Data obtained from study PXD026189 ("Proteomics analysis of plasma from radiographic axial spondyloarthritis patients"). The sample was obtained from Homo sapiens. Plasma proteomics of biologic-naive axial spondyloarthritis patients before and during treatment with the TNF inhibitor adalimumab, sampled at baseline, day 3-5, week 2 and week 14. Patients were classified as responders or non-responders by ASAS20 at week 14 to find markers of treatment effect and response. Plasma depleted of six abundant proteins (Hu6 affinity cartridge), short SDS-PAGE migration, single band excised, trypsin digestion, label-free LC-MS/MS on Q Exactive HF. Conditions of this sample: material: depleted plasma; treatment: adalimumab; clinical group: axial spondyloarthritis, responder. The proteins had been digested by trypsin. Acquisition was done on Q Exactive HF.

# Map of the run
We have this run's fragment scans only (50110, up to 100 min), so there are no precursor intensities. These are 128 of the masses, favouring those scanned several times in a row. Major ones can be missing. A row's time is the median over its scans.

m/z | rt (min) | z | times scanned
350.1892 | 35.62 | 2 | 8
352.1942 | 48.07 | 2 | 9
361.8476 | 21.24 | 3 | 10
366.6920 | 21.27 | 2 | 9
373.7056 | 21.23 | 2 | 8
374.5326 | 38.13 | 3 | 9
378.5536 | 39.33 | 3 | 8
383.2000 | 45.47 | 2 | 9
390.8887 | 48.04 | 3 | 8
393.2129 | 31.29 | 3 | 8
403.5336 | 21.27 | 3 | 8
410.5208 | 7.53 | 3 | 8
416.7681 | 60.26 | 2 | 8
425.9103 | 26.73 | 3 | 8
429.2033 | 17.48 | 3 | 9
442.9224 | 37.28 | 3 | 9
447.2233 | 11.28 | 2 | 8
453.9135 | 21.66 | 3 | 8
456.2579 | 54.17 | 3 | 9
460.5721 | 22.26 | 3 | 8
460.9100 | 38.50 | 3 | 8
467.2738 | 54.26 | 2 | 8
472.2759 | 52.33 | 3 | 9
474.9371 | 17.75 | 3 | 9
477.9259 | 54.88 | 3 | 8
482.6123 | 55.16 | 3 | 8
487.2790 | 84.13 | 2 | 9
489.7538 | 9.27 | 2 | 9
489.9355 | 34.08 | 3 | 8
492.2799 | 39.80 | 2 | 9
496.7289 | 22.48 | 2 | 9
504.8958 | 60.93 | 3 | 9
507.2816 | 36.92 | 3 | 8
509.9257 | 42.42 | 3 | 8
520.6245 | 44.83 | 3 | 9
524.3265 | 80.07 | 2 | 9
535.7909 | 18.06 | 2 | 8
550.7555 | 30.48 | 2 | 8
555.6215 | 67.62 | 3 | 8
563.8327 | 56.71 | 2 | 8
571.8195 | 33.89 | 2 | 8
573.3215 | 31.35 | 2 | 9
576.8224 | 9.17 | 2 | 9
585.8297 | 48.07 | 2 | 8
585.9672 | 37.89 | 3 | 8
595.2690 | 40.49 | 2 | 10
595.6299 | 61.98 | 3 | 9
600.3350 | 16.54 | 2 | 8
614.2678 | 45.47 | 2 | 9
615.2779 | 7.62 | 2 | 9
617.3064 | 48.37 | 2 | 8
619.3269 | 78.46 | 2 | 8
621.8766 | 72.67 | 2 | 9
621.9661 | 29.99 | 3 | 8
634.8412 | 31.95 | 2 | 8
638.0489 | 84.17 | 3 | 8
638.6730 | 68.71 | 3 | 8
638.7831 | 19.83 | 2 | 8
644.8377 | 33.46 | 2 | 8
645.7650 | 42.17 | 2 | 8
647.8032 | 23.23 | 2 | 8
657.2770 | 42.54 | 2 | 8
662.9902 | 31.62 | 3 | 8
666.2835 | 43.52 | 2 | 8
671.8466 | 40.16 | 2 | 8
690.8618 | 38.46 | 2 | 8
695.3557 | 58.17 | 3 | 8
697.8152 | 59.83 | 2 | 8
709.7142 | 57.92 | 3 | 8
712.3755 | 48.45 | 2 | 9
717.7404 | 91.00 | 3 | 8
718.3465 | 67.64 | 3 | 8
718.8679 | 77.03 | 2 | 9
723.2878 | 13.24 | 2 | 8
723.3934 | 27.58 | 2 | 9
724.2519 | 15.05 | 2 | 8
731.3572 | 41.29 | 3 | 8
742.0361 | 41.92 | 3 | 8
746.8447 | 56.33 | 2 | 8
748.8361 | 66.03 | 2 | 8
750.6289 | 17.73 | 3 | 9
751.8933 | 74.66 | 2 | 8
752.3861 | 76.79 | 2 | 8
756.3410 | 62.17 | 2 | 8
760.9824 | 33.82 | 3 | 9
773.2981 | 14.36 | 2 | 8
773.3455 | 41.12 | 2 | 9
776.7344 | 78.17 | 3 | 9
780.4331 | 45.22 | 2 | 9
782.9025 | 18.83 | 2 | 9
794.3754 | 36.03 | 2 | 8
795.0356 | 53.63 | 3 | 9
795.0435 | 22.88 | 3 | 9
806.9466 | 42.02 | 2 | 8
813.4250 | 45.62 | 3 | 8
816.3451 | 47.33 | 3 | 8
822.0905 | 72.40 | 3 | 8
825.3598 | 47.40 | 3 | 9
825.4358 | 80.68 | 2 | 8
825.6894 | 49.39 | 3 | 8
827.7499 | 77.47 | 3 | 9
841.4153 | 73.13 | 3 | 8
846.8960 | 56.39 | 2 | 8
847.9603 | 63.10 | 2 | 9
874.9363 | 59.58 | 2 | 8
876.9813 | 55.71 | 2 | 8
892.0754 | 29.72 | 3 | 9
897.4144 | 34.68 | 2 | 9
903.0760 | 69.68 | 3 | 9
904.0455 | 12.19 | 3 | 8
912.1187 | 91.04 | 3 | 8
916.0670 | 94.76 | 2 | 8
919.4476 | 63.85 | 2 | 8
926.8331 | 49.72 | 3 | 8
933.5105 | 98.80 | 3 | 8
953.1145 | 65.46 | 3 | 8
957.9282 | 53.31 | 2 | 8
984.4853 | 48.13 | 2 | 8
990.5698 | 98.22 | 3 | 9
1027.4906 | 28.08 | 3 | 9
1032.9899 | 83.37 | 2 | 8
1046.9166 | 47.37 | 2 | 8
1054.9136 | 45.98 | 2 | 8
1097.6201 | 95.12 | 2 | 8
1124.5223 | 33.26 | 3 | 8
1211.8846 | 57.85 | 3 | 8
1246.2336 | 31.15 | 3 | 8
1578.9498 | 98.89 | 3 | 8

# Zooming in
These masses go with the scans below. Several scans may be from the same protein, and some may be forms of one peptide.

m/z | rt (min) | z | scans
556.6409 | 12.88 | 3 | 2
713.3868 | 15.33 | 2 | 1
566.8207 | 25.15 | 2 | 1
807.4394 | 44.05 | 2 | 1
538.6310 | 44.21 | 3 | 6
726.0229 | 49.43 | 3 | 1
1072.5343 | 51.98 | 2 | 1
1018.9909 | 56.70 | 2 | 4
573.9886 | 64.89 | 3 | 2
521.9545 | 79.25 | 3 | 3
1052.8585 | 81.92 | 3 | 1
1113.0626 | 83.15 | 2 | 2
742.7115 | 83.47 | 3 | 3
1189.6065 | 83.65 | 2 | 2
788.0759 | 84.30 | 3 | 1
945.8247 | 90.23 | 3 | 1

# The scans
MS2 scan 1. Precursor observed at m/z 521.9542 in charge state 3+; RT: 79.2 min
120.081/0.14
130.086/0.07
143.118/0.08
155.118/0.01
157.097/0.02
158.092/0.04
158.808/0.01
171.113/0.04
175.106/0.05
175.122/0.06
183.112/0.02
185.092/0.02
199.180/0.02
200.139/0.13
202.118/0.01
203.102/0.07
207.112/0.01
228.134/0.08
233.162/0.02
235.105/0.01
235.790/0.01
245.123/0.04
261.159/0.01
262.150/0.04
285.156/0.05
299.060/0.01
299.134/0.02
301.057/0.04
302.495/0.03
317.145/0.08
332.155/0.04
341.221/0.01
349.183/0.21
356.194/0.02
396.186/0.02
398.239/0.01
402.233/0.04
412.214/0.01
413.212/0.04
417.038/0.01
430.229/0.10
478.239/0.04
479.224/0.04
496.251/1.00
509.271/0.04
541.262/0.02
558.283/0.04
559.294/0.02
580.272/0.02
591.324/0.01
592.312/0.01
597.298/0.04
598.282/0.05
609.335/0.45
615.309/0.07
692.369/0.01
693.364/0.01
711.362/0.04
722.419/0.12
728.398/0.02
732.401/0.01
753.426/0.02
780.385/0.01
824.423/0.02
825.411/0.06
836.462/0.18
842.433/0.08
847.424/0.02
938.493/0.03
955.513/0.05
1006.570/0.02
Peptide call: TTNIQGINLLFSSR - 0.99
Source protein: Complement C4-A (C4A, P0C0L4) (or a close relative)
Assignments:
- y2, 262.150
- y3, 349.183
- y4, 496.251
- y5, 609.335
- y6, 722.419
- y7, 836.462
- y9, 1006.570
- b2, 203.102
- b3, 317.145
- b4, 430.229
- b5, 558.283
- b6, 615.309
- b7, 728.398
- b8, 842.433
- b9, 955.513
- y1-NH3, 158.092
- y2-NH3, 245.123
- y3-NH3, 332.155
- y4-H2O, 478.239
- y4-NH3, 479.224
- y5-H2O, 591.324
- y5-NH3, 592.312
- b2-H2O, 185.092
- b3-H2O, 299.134
- b4-H2O, 412.214
- b5-NH3, 541.262
- b6-H2O, 597.298
- b6-NH3, 598.282
- b7-NH3, 711.362
- b8-H2O, 824.423
- b8-NH3, 825.411
- b9-NH3, 938.493
- a2, 175.106
- a4, 402.233
- internal-GI-CO, 143.118
- internal-GI, 171.113
- internal-NI-CO, 200.139
- internal-FS-CO, 207.112
- internal-NI, 228.134
- internal-FS, 235.105
- internal-LF, 261.159
- internal-GIN, 285.156
- internal-INL, 341.221
- internal-NIQ, 356.194
- internal-GINL, 398.239
- internal-NIQG, 413.212
- F immonium, 120.081

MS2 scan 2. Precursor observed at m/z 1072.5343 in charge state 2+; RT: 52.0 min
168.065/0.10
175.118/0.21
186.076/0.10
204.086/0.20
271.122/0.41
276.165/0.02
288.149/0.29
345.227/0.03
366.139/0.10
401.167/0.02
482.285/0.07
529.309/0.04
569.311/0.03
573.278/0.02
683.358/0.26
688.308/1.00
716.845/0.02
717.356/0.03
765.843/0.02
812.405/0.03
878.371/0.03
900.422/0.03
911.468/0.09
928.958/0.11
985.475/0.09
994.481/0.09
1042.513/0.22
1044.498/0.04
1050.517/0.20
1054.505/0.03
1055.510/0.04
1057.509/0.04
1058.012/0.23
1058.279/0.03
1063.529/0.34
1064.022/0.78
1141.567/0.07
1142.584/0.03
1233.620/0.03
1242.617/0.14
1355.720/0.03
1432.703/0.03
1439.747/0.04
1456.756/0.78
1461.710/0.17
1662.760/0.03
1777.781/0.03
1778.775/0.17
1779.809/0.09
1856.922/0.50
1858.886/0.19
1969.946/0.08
Peptide call: MRPSTDTITVMVENSHGLR - 0.99
Source protein: Complement C4-A (C4A, P0C0L4) (or a close relative)
Assignments:
- y1, 175.118
- y3, 345.227
- y4, 482.285
- y5, 569.311
- y6, 683.358
- y7, 812.405
- y8, 911.468
- y9, 1042.513
- y10, 1141.567
- y11, 1242.617
- y12, 1355.720
- y13, 1456.756
- y17, 1856.922
- y17^2, 928.958
- b2, 288.149
- b5, 573.278
- b6, 688.308
- b11, 1233.620
- b13, 1461.710
- b15, 1662.760
- b16^2, 900.422
- b18, 1969.946
- b18^2, 985.475
- y13-NH3, 1439.747
- b2-NH3, 271.122
- p-H2O^2, 1063.529
- p-NH3^2, 1064.022
- internal-PSTD, 401.167

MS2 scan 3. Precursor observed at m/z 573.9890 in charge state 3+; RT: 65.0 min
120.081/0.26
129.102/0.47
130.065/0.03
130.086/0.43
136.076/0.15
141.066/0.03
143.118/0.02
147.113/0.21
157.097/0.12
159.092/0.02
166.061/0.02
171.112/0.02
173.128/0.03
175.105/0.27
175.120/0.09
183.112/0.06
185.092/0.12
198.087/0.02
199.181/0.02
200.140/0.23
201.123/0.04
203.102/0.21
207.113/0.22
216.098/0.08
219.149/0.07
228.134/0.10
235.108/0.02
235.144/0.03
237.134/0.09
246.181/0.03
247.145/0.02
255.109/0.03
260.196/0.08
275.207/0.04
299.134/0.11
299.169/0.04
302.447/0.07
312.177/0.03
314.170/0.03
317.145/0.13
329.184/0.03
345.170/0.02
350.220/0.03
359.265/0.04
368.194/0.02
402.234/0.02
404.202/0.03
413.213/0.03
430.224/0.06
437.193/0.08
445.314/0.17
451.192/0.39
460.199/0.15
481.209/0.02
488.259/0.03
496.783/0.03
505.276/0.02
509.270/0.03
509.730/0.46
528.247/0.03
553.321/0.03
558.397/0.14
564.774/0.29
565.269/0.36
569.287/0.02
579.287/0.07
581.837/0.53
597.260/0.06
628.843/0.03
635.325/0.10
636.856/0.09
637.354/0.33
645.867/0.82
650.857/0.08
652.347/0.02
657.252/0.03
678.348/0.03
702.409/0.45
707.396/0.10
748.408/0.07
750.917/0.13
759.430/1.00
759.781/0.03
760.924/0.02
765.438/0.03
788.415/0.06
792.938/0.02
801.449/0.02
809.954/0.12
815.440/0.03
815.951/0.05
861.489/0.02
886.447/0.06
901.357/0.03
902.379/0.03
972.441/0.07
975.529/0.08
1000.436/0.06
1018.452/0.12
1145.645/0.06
Against scan 1, this peptide measures about 156.10 Da heavier. Recurring here: scan 1's b2, b3 and b4. Shifted by that mass: scan 1's y3 to 505.276 (y4 here), y4 to 652.347 (y5 here), y5 to 765.438 (y6 here).
Peptide call: TTNIQGINLLFSSRR - 0.99
Source protein: Complement C4-A (C4A, P0C0L4) (or a close relative)
Assignments:
- y1, 175.120
- y4, 505.276
- y5, 652.347
- y6, 765.438
- y8^2, 496.783
- y9^2, 553.321
- y10^2, 581.837
- y11^2, 645.867
- y12^2, 702.409
- y13^2, 759.430
- y14^2, 809.954
- b2, 203.102
- b3, 317.145
- b4, 430.224
- y4-NH3, 488.259
- y5-NH3, 635.325
- y6-NH3, 748.408
- y7-NH3, 861.489
- y8-NH3, 975.529
- y10-NH3, 1145.645
- y11-H2O^2, 636.856
- y11-NH3^2, 637.354
- y13-NH3^2, 750.917
- y14-NH3^2, 801.449
- b2-H2O, 185.092
- b3-H2O, 299.134
- a2, 175.105
- a4, 402.234
- internal-GI-CO, 143.118
- internal-GI, 171.112
- internal-TN-H2O, 198.087
- internal-NI-CO, 200.140
- internal-FS-CO, 207.113
- internal-TN, 216.098
- internal-NI, 228.134
- internal-FS, 235.108
- internal-IQG, 299.169
- internal-TNI, 329.184
- internal-NIQG, 413.213
- F immonium, 120.081

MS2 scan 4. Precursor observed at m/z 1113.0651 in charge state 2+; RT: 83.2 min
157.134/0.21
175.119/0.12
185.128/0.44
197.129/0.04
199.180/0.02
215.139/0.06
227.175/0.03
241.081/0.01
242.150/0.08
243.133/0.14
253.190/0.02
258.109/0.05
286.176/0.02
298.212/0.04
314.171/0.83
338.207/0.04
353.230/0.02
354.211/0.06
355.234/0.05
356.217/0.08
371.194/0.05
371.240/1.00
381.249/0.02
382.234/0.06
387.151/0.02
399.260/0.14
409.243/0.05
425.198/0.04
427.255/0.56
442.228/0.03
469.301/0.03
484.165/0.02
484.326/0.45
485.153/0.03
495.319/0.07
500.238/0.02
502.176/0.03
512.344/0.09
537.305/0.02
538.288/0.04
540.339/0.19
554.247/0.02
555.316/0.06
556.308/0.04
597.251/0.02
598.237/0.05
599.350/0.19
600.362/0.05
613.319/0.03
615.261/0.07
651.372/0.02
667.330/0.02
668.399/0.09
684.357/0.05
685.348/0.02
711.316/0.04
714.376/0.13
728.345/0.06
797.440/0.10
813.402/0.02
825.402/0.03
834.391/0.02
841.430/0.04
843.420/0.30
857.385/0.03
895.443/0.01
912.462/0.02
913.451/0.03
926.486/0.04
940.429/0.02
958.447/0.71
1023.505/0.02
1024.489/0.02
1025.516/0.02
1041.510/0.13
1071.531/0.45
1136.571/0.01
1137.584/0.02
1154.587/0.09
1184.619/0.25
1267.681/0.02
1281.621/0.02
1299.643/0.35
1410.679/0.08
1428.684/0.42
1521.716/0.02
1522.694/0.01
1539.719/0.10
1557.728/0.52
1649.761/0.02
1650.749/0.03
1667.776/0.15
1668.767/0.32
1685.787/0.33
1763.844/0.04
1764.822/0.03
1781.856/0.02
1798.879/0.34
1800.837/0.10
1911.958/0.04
Peptide call: ALEILQEEDLIDEDDIPVR - 0.99
Source protein: Complement C4-A (C4A, P0C0L4) (or a close relative)
Assignments:
- y1, 175.119
- y3, 371.240
- y4, 484.326
- y5, 599.350
- y6, 714.376
- y7, 843.420
- y8, 958.447
- y9, 1071.531
- y10, 1184.619
- y11, 1299.643
- y12, 1428.684
- y13, 1557.728
- y14, 1685.787
- y15, 1798.879
- y16, 1911.958
- b2, 185.128
- b3, 314.171
- b4, 427.255
- b5, 540.339
- b6, 668.399
- b7, 797.440
- b8, 926.486
- b9, 1041.510
- b10, 1154.587
- b11, 1267.681
- y3-H2O, 353.230
- y3-NH3, 354.211
- y8-H2O, 940.429
- y11-H2O, 1281.621
- y12-H2O, 1410.679
- y13-H2O, 1539.719
- y14-H2O, 1667.776
- y14-NH3, 1668.767
- y14-H2O^2, 834.391
- y15-NH3, 1781.856
- b4-H2O, 409.243
- b6-NH3, 651.372
- b9-H2O, 1023.505
- b9-NH3, 1024.489
- a2, 157.134
- a3, 286.176
- a4, 399.260
- a5, 512.344
- internal-PV, 197.129
- internal-IL-CO, 199.180
- internal-LE-CO, 215.139
- internal-IL, 227.175
- internal-LQ, 242.150
- internal-LE, 243.133
- internal-QE, 258.109
- internal-LEI-H2O, 338.207
- internal-ILQ, 355.234
- internal-LEI, 356.217
- internal-LQE, 371.194
- internal-QEE, 387.151
- internal-LEIL, 469.301
- internal-LQEE, 500.238
- internal-QEED, 502.176

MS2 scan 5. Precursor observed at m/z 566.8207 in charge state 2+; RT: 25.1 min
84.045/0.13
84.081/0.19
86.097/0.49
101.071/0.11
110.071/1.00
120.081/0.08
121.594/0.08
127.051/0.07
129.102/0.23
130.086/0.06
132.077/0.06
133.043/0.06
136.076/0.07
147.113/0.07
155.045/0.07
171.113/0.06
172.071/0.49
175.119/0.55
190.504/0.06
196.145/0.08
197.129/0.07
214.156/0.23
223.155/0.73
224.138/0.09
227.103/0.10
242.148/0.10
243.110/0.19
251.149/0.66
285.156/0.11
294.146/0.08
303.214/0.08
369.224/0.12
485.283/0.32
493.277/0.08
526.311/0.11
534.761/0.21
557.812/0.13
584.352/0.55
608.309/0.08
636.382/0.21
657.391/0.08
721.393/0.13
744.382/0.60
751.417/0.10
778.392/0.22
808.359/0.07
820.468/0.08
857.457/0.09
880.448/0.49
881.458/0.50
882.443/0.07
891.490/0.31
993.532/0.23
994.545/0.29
Peptide call: QLAVLDKAM(ox)K - 0.90
Source protein: Vitamin K-dependent protein S (PROS1, P07225)
Assignments:
- y1, 147.113
- y2, 294.146
- y4, 493.277
- y5, 608.309
- y6, 721.393
- y7, 820.468
- y8, 891.490
- b2, 242.148
- y1-H2O, 129.102
- y1-NH3, 130.086
- y6-CH4SO, 657.391
- b2-H2O, 224.138
- a1, 101.071
- a2, 214.156
- p-H2O^2, 557.812
- Q-NH3 immonium, 84.045
- K-NH3 immonium, 84.081
- L/I immonium, 86.097

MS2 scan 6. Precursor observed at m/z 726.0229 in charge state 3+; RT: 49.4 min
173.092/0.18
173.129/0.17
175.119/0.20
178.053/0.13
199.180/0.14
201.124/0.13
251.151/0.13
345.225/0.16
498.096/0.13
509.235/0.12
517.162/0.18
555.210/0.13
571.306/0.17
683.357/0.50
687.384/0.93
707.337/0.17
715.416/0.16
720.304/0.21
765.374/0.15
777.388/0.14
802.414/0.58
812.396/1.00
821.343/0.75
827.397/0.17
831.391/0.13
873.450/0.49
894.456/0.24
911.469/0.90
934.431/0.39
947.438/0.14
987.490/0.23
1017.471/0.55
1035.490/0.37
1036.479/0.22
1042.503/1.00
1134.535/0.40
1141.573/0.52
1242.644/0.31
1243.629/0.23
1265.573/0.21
Relative to scan 2, this peptide measures about 31.99 Da heavier. The peaks in common include scan 2's y1, y3, y6, y7, y8, y9, y10 and y11. Shifted by that mass: that scan's b6 to 720.304.
Peptide call: M(ox)RP(ox)STDTITVMVENSHGLR - 0.70
Source protein: Complement C4-A (C4A, P0C0L4) (or a close relative), if the peptide is right
Assignments:
- y1, 175.119
- y3, 345.225
- y6, 683.357
- y7, 812.396
- y8, 911.469
- y9, 1042.503
- y10, 1141.573
- y11, 1242.644
- b6, 720.304
- b7, 821.343
- b8, 934.431
- b9, 1035.490
- b10, 1134.535
- b11, 1265.573
- y8-NH3, 894.456
- y14-H2O^2, 777.388
- b9-H2O, 1017.471
- b9-H2O^2, 509.235
- internal-TV-CO, 173.129
- internal-TV, 201.124

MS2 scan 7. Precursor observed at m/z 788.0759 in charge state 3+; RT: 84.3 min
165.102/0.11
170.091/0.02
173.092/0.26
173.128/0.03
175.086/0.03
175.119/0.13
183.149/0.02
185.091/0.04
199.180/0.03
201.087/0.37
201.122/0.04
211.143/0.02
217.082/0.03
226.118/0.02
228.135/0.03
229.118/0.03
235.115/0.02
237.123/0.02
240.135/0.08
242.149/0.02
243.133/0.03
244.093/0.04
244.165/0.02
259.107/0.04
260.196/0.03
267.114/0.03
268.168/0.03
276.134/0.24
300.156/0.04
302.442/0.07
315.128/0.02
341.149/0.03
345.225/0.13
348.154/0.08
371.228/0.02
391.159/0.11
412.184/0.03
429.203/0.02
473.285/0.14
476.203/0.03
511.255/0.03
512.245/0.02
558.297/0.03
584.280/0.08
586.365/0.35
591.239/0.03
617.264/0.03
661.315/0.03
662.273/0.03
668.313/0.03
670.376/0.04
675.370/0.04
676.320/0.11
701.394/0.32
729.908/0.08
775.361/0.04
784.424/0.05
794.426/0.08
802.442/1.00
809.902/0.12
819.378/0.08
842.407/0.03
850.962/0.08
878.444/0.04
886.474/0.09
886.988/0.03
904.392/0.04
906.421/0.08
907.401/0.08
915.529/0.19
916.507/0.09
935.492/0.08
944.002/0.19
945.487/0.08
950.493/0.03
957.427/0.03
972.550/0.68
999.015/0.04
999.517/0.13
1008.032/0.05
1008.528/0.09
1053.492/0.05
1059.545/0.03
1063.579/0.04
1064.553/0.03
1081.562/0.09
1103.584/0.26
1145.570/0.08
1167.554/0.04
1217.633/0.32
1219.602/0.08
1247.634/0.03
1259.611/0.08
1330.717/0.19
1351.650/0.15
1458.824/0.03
Peptide call: AEFQDALEKLNMGITDLQGLR - 0.99
Source protein: Complement C4-A (C4A, P0C0L4) (or a close relative)
Assignments:
- y1, 175.119
- y3, 345.225
- y4, 473.285
- y5, 586.365
- y6, 701.394
- y7, 802.442
- y8, 915.529
- y9, 972.550
- y10, 1103.584
- y11, 1217.633
- y12, 1330.717
- y13, 1458.824
- y13^2, 729.908
- y14^2, 794.426
- y15^2, 850.962
- y16^2, 886.474
- y17^2, 944.002
- y18^2, 1008.032
- y19^2, 1081.562
- b2, 201.087
- b3, 348.154
- b5, 591.239
- b6, 662.273
- b7, 775.361
- b8, 904.392
- b10, 1145.570
- b11, 1259.611
- b17^2, 945.487
- y7-H2O, 784.424
- y17-NH3^2, 935.492
- y18-H2O^2, 999.015
- y18-NH3^2, 999.517
- a2, 173.092
- internal-DL-CO, 201.122
- internal-TD, 217.082
- internal-LN, 228.135
- internal-DL, 229.118
- internal-LQ, 242.149
- internal-LE, 243.133
- internal-QD, 244.093
- internal-FQ, 276.134
- internal-DAL, 300.156
- internal-QDA, 315.128
- internal-LEK, 371.228
- internal-FQD, 391.159
- y18^2 isotope, 1008.528

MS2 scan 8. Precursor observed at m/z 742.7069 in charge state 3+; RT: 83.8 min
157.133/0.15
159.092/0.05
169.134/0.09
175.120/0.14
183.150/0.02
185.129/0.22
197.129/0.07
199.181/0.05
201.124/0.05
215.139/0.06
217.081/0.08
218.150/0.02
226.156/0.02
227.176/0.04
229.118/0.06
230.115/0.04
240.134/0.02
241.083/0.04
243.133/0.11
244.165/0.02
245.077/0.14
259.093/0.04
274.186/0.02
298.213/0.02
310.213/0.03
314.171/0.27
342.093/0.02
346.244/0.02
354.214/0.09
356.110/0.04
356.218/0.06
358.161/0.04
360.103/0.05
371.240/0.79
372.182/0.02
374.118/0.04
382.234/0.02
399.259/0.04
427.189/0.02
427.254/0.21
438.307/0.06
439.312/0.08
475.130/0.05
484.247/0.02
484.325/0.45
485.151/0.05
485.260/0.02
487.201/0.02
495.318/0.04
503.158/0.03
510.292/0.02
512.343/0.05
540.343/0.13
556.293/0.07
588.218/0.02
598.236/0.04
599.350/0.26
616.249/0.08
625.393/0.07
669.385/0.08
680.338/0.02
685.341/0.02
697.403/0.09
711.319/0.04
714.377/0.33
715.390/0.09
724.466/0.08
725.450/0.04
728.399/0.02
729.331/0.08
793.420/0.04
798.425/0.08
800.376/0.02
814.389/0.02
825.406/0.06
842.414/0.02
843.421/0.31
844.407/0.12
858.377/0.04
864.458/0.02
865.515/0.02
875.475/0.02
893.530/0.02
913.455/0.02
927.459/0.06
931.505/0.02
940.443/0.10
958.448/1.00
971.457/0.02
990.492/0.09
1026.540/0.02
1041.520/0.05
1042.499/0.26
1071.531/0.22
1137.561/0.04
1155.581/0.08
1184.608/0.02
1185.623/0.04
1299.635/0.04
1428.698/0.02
Against scan 4, this peptide measures about 0.98 Da heavier. Recurring here: scan 4's y5, y6, y7, y8, y9, y10, y11 and y12. Moved by the same mass: scan 4's b6 to 669.385, b7 to 798.425, b8 to 927.459, b9 to 1042.499, b10 to 1155.581.
Peptide call: ALEILQ(deam)EEDLIDEDDIPVR - 0.99
Source protein: Complement C4-A (C4A, P0C0L4) (or a close relative)
Assignments:
- y1, 175.120
- y2, 274.186
- y3, 371.240
- y4, 484.325
- y5, 599.350
- y6, 714.377
- y7, 843.421
- y8, 958.448
- y9, 1071.531
- y10, 1184.608
- y11, 1299.635
- y12, 1428.698
- b2, 185.129
- b3, 314.171
- b4, 427.254
- b5, 540.343
- b6, 669.385
- b7, 798.425
- b8, 927.459
- b9, 1042.499
- b10, 1155.581
- y3-NH3, 354.214
- y7-H2O, 825.406
- y8-H2O, 940.443
- b10-H2O, 1137.561
- a2, 157.133
- a4, 399.259
- a5, 512.343
- internal-PV-CO, 169.134
- internal-PV, 197.129
- internal-IL-CO, 199.181
- internal-DL-CO, 201.124
- internal-LE-CO, 215.139
- internal-ED-CO, 217.081
- internal-IL, 227.176
- internal-DL, 229.118
- internal-Q(deam)E-H2O, 241.083
- internal-LE, 243.133
- internal-ED, 245.077
- internal-Q(deam)E, 259.093
- internal-IPV, 310.213
- internal-DED-H2O, 342.093
- internal-EED-H2O, 356.110
- internal-LEI, 356.218
- internal-EDL, 358.161
- internal-DED, 360.103
- internal-EED, 374.118
- internal-DEDD, 475.130
- internal-EILQ(deam), 485.260
- internal-EEDL, 487.201

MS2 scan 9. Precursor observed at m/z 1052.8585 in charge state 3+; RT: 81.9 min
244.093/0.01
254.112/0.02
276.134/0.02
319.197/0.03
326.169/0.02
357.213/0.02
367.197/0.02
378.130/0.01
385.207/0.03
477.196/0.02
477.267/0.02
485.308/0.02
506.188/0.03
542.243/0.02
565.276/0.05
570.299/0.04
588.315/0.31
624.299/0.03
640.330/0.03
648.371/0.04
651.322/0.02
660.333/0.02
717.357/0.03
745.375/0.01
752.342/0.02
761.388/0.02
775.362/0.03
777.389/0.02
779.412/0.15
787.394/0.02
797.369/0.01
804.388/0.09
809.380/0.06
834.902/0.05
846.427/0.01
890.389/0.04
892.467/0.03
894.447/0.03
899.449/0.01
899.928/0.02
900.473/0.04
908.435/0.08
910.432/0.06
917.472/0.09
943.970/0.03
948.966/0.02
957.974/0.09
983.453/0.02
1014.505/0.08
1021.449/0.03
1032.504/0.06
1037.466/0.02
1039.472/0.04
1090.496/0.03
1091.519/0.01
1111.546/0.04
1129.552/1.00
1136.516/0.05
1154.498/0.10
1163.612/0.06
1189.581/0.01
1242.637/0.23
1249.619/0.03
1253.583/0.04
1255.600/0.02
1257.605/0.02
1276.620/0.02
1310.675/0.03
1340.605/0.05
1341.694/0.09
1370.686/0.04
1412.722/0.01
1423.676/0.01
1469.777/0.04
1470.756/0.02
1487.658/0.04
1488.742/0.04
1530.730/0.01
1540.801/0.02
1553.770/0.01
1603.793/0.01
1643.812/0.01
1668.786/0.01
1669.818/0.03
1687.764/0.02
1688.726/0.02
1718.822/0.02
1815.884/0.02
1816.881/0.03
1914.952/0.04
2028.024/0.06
Peptide call: KKEVYMPSSIFQDDFVIPDISEPGTWK - 0.99
Source protein: Complement C4-A (C4A, P0C0L4) (or a close relative)
Assignments:
- y5, 588.315
- y6, 717.357
- y7, 804.388
- y8, 917.472
- y9, 1032.504
- y10, 1129.552
- y10^2, 565.276
- y11, 1242.637
- y12, 1341.694
- y14, 1603.793
- y15, 1718.822
- y21^2, 1189.581
- b4, 485.308
- b5, 648.371
- b6, 779.412
- b10, 1163.612
- b11, 1310.675
- b13, 1553.770
- b13^2, 777.389
- b14, 1668.786
- b14^2, 834.902
- b15^2, 908.435
- b16, 1914.952
- b16^2, 957.974
- b17, 2028.024
- b17^2, 1014.505
- y5-H2O, 570.299
- y10-H2O, 1111.546
- y13-H2O, 1470.756
- b15-NH3^2, 899.928
- b16-H2O^2, 948.966
- b22-NH3^2, 1276.620
- internal-QD, 244.093
- internal-FQ, 276.134
- internal-IPD, 326.169
- internal-KEV, 357.213
- internal-DDF, 378.130
- internal-PSSI, 385.207
- internal-DDFV, 477.196
- internal-FQDD, 506.188
- internal-PDISE, 542.243
- internal-PSSIFQ, 660.333

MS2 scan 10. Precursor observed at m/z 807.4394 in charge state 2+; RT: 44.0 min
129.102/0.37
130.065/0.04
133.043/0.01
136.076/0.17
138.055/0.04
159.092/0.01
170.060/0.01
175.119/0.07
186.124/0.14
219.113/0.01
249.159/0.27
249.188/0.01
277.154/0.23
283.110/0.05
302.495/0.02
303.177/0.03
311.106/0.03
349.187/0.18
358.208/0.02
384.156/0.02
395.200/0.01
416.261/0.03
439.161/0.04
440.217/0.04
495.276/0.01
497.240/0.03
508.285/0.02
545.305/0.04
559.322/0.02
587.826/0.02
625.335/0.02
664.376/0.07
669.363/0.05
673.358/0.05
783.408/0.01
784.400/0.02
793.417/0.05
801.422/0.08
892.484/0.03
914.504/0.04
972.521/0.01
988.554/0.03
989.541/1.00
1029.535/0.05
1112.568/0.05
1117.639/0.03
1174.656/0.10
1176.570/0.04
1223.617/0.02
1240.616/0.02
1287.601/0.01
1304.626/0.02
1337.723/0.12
Peptide call: YIYGKPVQ(deam)GVAYVR - 0.99
Source protein: Complement C4-A (C4A, P0C0L4) (or a close relative)
Assignments:
- y1, 175.119
- y4, 508.285
- y6, 664.376
- y7, 793.417
- y8, 892.484
- y9, 989.541
- y9^2, 495.276
- y10, 1117.639
- y10^2, 559.322
- y11, 1174.656
- y11^2, 587.826
- y12, 1337.723
- y12^2, 669.363
- b2, 277.154
- b3, 440.217
- b4, 497.240
- b5, 625.335
- y9-NH3, 972.521
- a2, 249.159
- internal-GK, 186.124
- internal-YGK, 349.187
- Y immonium, 136.076

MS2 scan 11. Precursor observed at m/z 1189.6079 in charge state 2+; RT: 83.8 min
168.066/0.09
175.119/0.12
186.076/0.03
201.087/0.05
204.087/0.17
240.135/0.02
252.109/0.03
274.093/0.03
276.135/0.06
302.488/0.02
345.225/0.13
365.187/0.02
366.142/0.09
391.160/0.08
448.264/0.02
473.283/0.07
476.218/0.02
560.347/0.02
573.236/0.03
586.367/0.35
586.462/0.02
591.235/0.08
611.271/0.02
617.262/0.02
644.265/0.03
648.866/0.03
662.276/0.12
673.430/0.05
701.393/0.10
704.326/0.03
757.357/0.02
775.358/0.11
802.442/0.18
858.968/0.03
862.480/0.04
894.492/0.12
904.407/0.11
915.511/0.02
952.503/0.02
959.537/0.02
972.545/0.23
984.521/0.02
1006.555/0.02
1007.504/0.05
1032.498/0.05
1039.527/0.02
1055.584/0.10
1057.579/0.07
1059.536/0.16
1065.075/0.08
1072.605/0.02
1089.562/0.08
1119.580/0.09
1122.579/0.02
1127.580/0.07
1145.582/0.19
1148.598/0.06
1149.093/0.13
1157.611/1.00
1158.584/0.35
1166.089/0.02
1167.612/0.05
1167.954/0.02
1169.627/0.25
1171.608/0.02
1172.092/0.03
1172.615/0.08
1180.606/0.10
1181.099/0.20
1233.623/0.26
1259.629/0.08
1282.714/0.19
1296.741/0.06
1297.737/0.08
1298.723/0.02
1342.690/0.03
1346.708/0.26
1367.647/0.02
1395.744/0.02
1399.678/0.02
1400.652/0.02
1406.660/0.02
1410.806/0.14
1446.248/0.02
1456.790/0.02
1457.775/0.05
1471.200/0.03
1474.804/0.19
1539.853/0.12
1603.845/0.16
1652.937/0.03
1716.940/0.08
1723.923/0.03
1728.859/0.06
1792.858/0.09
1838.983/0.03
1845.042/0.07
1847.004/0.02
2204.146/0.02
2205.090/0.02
Relative to scan 7, this peptide measures about 16.00 Da heavier. Shared peaks include that scan's b11, y1, y3, y4, y5, y6, y7 and y9. Shifted by that mass, divided by the ion's charge: scan 7's y10 to 1119.580, y11 to 1233.623, y12 to 1346.708, y13 to 1474.804, y15^2 to 858.968.
Peptide call: AEFQDALEKLNM(ox)GITDLQGLR - 0.99
Source protein: Complement C4-A (C4A, P0C0L4) (or a close relative)
Assignments:
- y1, 175.119
- y3, 345.225
- y4, 473.283
- y5, 586.367
- y6, 701.393
- y7, 802.442
- y9, 972.545
- y10, 1119.580
- y11, 1233.623
- y12, 1346.708
- y13, 1474.804
- y14, 1603.845
- y15, 1716.940
- y15^2, 858.968
- y16^2, 894.492
- y19^2, 1089.562
- b2, 201.087
- b4, 476.218
- b5, 591.235
- b6, 662.276
- b7, 775.358
- b8, 904.407
- b9, 1032.498
- b10, 1145.582
- b11, 1259.629
- b12, 1406.660
- y10-CH4SO, 1055.584
- y11-CH4SO, 1169.627
- y12-CH4SO, 1282.714
- y13-CH4SO, 1410.806
- y13-H2O, 1456.790
- y13-NH3, 1457.775
- y14-CH4SO, 1539.853
- y15-CH4SO, 1652.937
- y17-CH4SO, 1838.983
- b6-H2O, 644.265
- b7-H2O, 757.357
- b10-H2O, 1127.580
- b13-CH4SO, 1399.678
- p-CH4SO^2, 1157.611
- p-H2O^2, 1180.606
- p-NH3^2, 1181.099
- internal-FQ, 276.135
- internal-FQD, 391.160

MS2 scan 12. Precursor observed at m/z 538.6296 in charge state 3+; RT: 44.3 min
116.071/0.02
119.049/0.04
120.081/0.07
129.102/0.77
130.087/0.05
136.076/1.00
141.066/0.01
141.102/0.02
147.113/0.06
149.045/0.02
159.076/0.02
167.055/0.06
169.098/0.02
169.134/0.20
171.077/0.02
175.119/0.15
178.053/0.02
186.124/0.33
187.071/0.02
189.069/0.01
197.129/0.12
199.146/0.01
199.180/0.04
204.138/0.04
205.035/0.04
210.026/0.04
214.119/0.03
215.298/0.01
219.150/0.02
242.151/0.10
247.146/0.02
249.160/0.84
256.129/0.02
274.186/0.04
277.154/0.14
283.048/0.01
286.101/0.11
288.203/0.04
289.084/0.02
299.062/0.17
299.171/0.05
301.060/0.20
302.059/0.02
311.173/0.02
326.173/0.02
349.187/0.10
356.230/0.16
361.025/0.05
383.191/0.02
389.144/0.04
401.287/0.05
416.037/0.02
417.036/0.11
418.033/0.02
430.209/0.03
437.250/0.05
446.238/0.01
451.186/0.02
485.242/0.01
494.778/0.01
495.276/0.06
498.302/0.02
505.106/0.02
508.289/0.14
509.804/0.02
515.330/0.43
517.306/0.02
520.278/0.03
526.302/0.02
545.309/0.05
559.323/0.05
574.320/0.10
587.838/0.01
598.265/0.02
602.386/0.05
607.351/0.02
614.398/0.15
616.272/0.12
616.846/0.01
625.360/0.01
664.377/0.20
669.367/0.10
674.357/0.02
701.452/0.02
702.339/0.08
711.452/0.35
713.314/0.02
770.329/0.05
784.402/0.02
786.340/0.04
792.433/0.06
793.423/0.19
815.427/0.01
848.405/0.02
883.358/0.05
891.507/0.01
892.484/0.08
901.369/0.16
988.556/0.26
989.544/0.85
Same neutral mass as scan 10, at another charge and at about the same time. Shared peaks include scan 10's y6, y7, y8, y9, y9^2, y10^2, y11^2 and y12^2.
Peptide call: YIYGKPVQ(deam)GVAYVR - 0.98
Source protein: Complement C4-A (C4A, P0C0L4) (or a close relative)
Assignments:
- y1, 175.119
- y2, 274.186
- y3, 437.250
- y4, 508.289
- y5, 607.351
- y6, 664.377
- y7, 793.423
- y8, 892.484
- y9, 989.544
- y9^2, 495.276
- y10^2, 559.323
- y11^2, 587.838
- y12^2, 669.367
- b2, 277.154
- a2, 249.160
- internal-Q(deam)G-CO, 159.076
- internal-PV-CO, 169.134
- internal-GK, 186.124
- internal-Q(deam)G, 187.071
- internal-PV, 197.129
- internal-PVQ(deam), 326.173
- internal-YGK, 349.187
- internal-PVQ(deam)G, 383.191
- internal-YGKP, 446.238
- Y immonium, 136.076

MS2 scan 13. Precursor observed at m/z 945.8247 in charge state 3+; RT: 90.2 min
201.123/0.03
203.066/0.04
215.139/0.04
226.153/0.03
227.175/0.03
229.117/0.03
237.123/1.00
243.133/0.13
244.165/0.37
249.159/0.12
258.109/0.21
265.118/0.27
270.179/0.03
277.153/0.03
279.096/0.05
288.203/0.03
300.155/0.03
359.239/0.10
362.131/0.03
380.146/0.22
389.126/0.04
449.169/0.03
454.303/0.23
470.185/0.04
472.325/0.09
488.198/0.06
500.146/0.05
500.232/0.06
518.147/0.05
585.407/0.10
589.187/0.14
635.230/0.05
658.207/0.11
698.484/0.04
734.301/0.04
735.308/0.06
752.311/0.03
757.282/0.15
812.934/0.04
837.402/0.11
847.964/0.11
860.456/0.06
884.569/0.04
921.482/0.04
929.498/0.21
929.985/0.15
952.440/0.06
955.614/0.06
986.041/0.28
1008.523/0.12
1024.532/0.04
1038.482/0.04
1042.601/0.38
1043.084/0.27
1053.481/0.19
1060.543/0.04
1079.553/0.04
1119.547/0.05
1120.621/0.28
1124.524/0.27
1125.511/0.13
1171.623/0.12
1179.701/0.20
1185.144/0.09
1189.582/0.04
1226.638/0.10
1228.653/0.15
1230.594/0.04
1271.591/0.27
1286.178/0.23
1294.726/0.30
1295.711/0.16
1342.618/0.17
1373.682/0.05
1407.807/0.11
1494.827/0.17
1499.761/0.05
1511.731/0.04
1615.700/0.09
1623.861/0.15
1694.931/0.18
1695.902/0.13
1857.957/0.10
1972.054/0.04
Peptide call: TYDSEGVILYAESIDHSAWLLIALR - 0.99
Source protein: Vitamin K-dependent protein S (PROS1, P07225)
Assignments:
- y2, 288.203
- y3, 359.239
- y4, 472.325
- y5, 585.407
- y6, 698.484
- y7, 884.569
- y8, 955.614
- y10, 1179.701
- y11, 1294.726
- y12, 1407.807
- y13, 1494.827
- y14, 1623.861
- y15, 1694.931
- y15^2, 847.964
- y16, 1857.957
- y16^2, 929.498
- y17^2, 986.041
- y20^2, 1120.621
- y21^2, 1185.144
- y22^2, 1228.653
- y23^2, 1286.178
- b2, 265.118
- b3, 380.146
- b7, 752.311
- b3-H2O, 362.131
- b4-H2O, 449.169
- b6-H2O, 635.230
- b7-H2O, 734.301
- a2, 237.123
- internal-SI, 201.123
- internal-DS, 203.066
- internal-IL, 227.175
- internal-ID, 229.117
- internal-LY-CO, 249.159
- internal-GVI, 270.179
- internal-LY, 277.153
- internal-YD, 279.096

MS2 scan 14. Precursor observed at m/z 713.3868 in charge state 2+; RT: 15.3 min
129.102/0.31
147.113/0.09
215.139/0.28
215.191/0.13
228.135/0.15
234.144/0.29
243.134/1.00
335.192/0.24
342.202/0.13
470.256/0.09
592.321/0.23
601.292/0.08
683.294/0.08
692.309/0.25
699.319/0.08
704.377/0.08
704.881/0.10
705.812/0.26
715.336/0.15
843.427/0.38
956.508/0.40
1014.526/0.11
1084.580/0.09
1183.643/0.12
Peptide call: IEVQLKNEHTSK - 0.99
Source protein: Vitamin K-dependent protein S (PROS1, P07225)
Assignments:
- y1, 147.113
- y2, 234.144
- y3, 335.192
- y5, 601.292
- y6, 715.336
- y7, 843.427
- y8, 956.508
- y9, 1084.580
- y10, 1183.643
- y10^2, 592.321
- b2, 243.134
- b3, 342.202
- b4, 470.256
- y1-H2O, 129.102
- a2, 215.139
- p-H2O^2, 704.377
- p-NH3^2, 704.881
- internal-VQ, 228.135

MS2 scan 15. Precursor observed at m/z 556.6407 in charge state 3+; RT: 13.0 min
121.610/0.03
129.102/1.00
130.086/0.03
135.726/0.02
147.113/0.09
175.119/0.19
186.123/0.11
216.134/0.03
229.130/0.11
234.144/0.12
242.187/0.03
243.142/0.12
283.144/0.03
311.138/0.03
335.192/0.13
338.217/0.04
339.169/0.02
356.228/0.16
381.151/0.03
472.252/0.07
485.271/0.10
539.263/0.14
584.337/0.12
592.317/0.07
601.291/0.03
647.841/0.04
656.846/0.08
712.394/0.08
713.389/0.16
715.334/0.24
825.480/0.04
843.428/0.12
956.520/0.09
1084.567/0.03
Against scan 14, this peptide measures about 242.14 Da heavier. Shared peaks include that scan's y2, y3, y5, y6, y7, y8, y9 and y10^2. Shifted by that mass: scan 14's b2 to 485.271 (b5 here), b3 to 584.337 (b6 here), b4 to 712.394 (b7 here).
Peptide call: GGKIEVQLKNEHTSK - 0.99
Source protein: Vitamin K-dependent protein S (PROS1, P07225)
Assignments:
- y1, 147.113
- y2, 234.144
- y3, 335.192
- y4, 472.252
- y5, 601.291
- y6, 715.334
- y7, 843.428
- y8, 956.520
- y9, 1084.567
- y10^2, 592.317
- y11^2, 656.846
- y12^2, 713.389
- b3, 243.142
- b4, 356.228
- b5, 485.271
- b6, 584.337
- b7, 712.394
- b8, 825.480
- y1-H2O, 129.102
- y1-NH3, 130.086
- y2-H2O, 216.134
- y11-H2O^2, 647.841
- b4-H2O, 338.217
- internal-GK, 186.123
- internal-KI, 242.187
- internal-NEH, 381.151

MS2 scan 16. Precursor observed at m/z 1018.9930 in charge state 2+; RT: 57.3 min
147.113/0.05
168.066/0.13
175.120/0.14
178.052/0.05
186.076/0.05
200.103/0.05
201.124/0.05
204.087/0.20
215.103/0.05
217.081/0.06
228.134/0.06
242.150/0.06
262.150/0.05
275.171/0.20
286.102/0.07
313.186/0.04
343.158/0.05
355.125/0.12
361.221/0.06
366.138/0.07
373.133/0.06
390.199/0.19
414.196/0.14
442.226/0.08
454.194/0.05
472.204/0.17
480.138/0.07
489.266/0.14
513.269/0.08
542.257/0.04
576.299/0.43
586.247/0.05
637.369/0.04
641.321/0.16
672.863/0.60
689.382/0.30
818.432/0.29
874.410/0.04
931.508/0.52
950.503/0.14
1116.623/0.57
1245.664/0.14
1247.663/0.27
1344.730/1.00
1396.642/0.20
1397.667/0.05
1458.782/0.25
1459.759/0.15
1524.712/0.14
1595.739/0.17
Peptide call: VDVQAGAC(triox)EGKLELSVDGAK - 0.90
Source protein: Complement C4-A (C4A, P0C0L4) (or a close relative)
Assignments:
- y1, 147.113
- y3, 275.171
- y4, 390.199
- y5, 489.266
- y6, 576.299
- y7, 689.382
- y8, 818.432
- y9, 931.508
- y11, 1116.623
- y12, 1245.664
- y13, 1396.642
- y15, 1524.712
- y16, 1595.739
- b2, 215.103
- b4, 442.226
- b5, 513.269
- b7, 641.321
- y2-NH3, 201.124
- internal-QA, 200.103
- internal-VQ, 228.134
- internal-DVQ, 343.158
- internal-DVQA, 414.196

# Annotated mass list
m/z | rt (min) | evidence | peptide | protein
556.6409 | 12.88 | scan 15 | GGKIEVQLKNEHTSK | PROS1
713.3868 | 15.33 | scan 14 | IEVQLKNEHTSK | PROS1
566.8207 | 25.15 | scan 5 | QLAVLDKAM(ox)K | PROS1
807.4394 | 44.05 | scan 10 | YIYGKPVQ(deam)GVAYVR | C4A (or a close relative)
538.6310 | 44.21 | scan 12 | YIYGKPVQ(deam)GVAYVR | C4A (or a close relative)
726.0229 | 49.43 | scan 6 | M(ox)RP(ox)STDTITVMVENSHGLR (uncertain) | C4A (or a close relative), if the peptide is right
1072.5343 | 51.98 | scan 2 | MRPSTDTITVMVENSHGLR | C4A (or a close relative)
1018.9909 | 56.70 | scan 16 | VDVQAGAC(triox)EGKLELSVDGAK | C4A (or a close relative)
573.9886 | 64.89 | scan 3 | TTNIQGINLLFSSRR | C4A (or a close relative)
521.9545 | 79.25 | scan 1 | TTNIQGINLLFSSR | C4A (or a close relative)
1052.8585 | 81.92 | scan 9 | KKEVYMPSSIFQDDFVIPDISEPGTWK | C4A (or a close relative)
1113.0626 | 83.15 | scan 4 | ALEILQEEDLIDEDDIPVR | C4A (or a close relative)
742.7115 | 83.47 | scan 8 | ALEILQ(deam)EEDLIDEDDIPVR | C4A (or a close relative)
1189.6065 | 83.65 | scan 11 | AEFQDALEKLNM(ox)GITDLQGLR | C4A (or a close relative)
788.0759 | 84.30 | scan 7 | AEFQDALEKLNMGITDLQGLR | C4A (or a close relative)
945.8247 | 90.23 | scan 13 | TYDSEGVILYAESIDHSAWLLIALR | PROS1

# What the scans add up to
- Scans 1, 2, 3, 4, 7, 8, 9, 10, 11, 12 and 16: 8 peptides of Complement C4-A (C4A, P0C0L4). These scans cover residues 124-138, 167-185, 188-214, 270-283, 317-337, 560-579 and 757-775 of its 1744 residues. Each could also come from a close relative. Scan 6 may belong here too.
- Scans 5, 13, 14 and 15: 4 peptides of Vitamin K-dependent protein S (PROS1, P07225). These scans cover residues 331-370 and 603-612 of its 676 residues.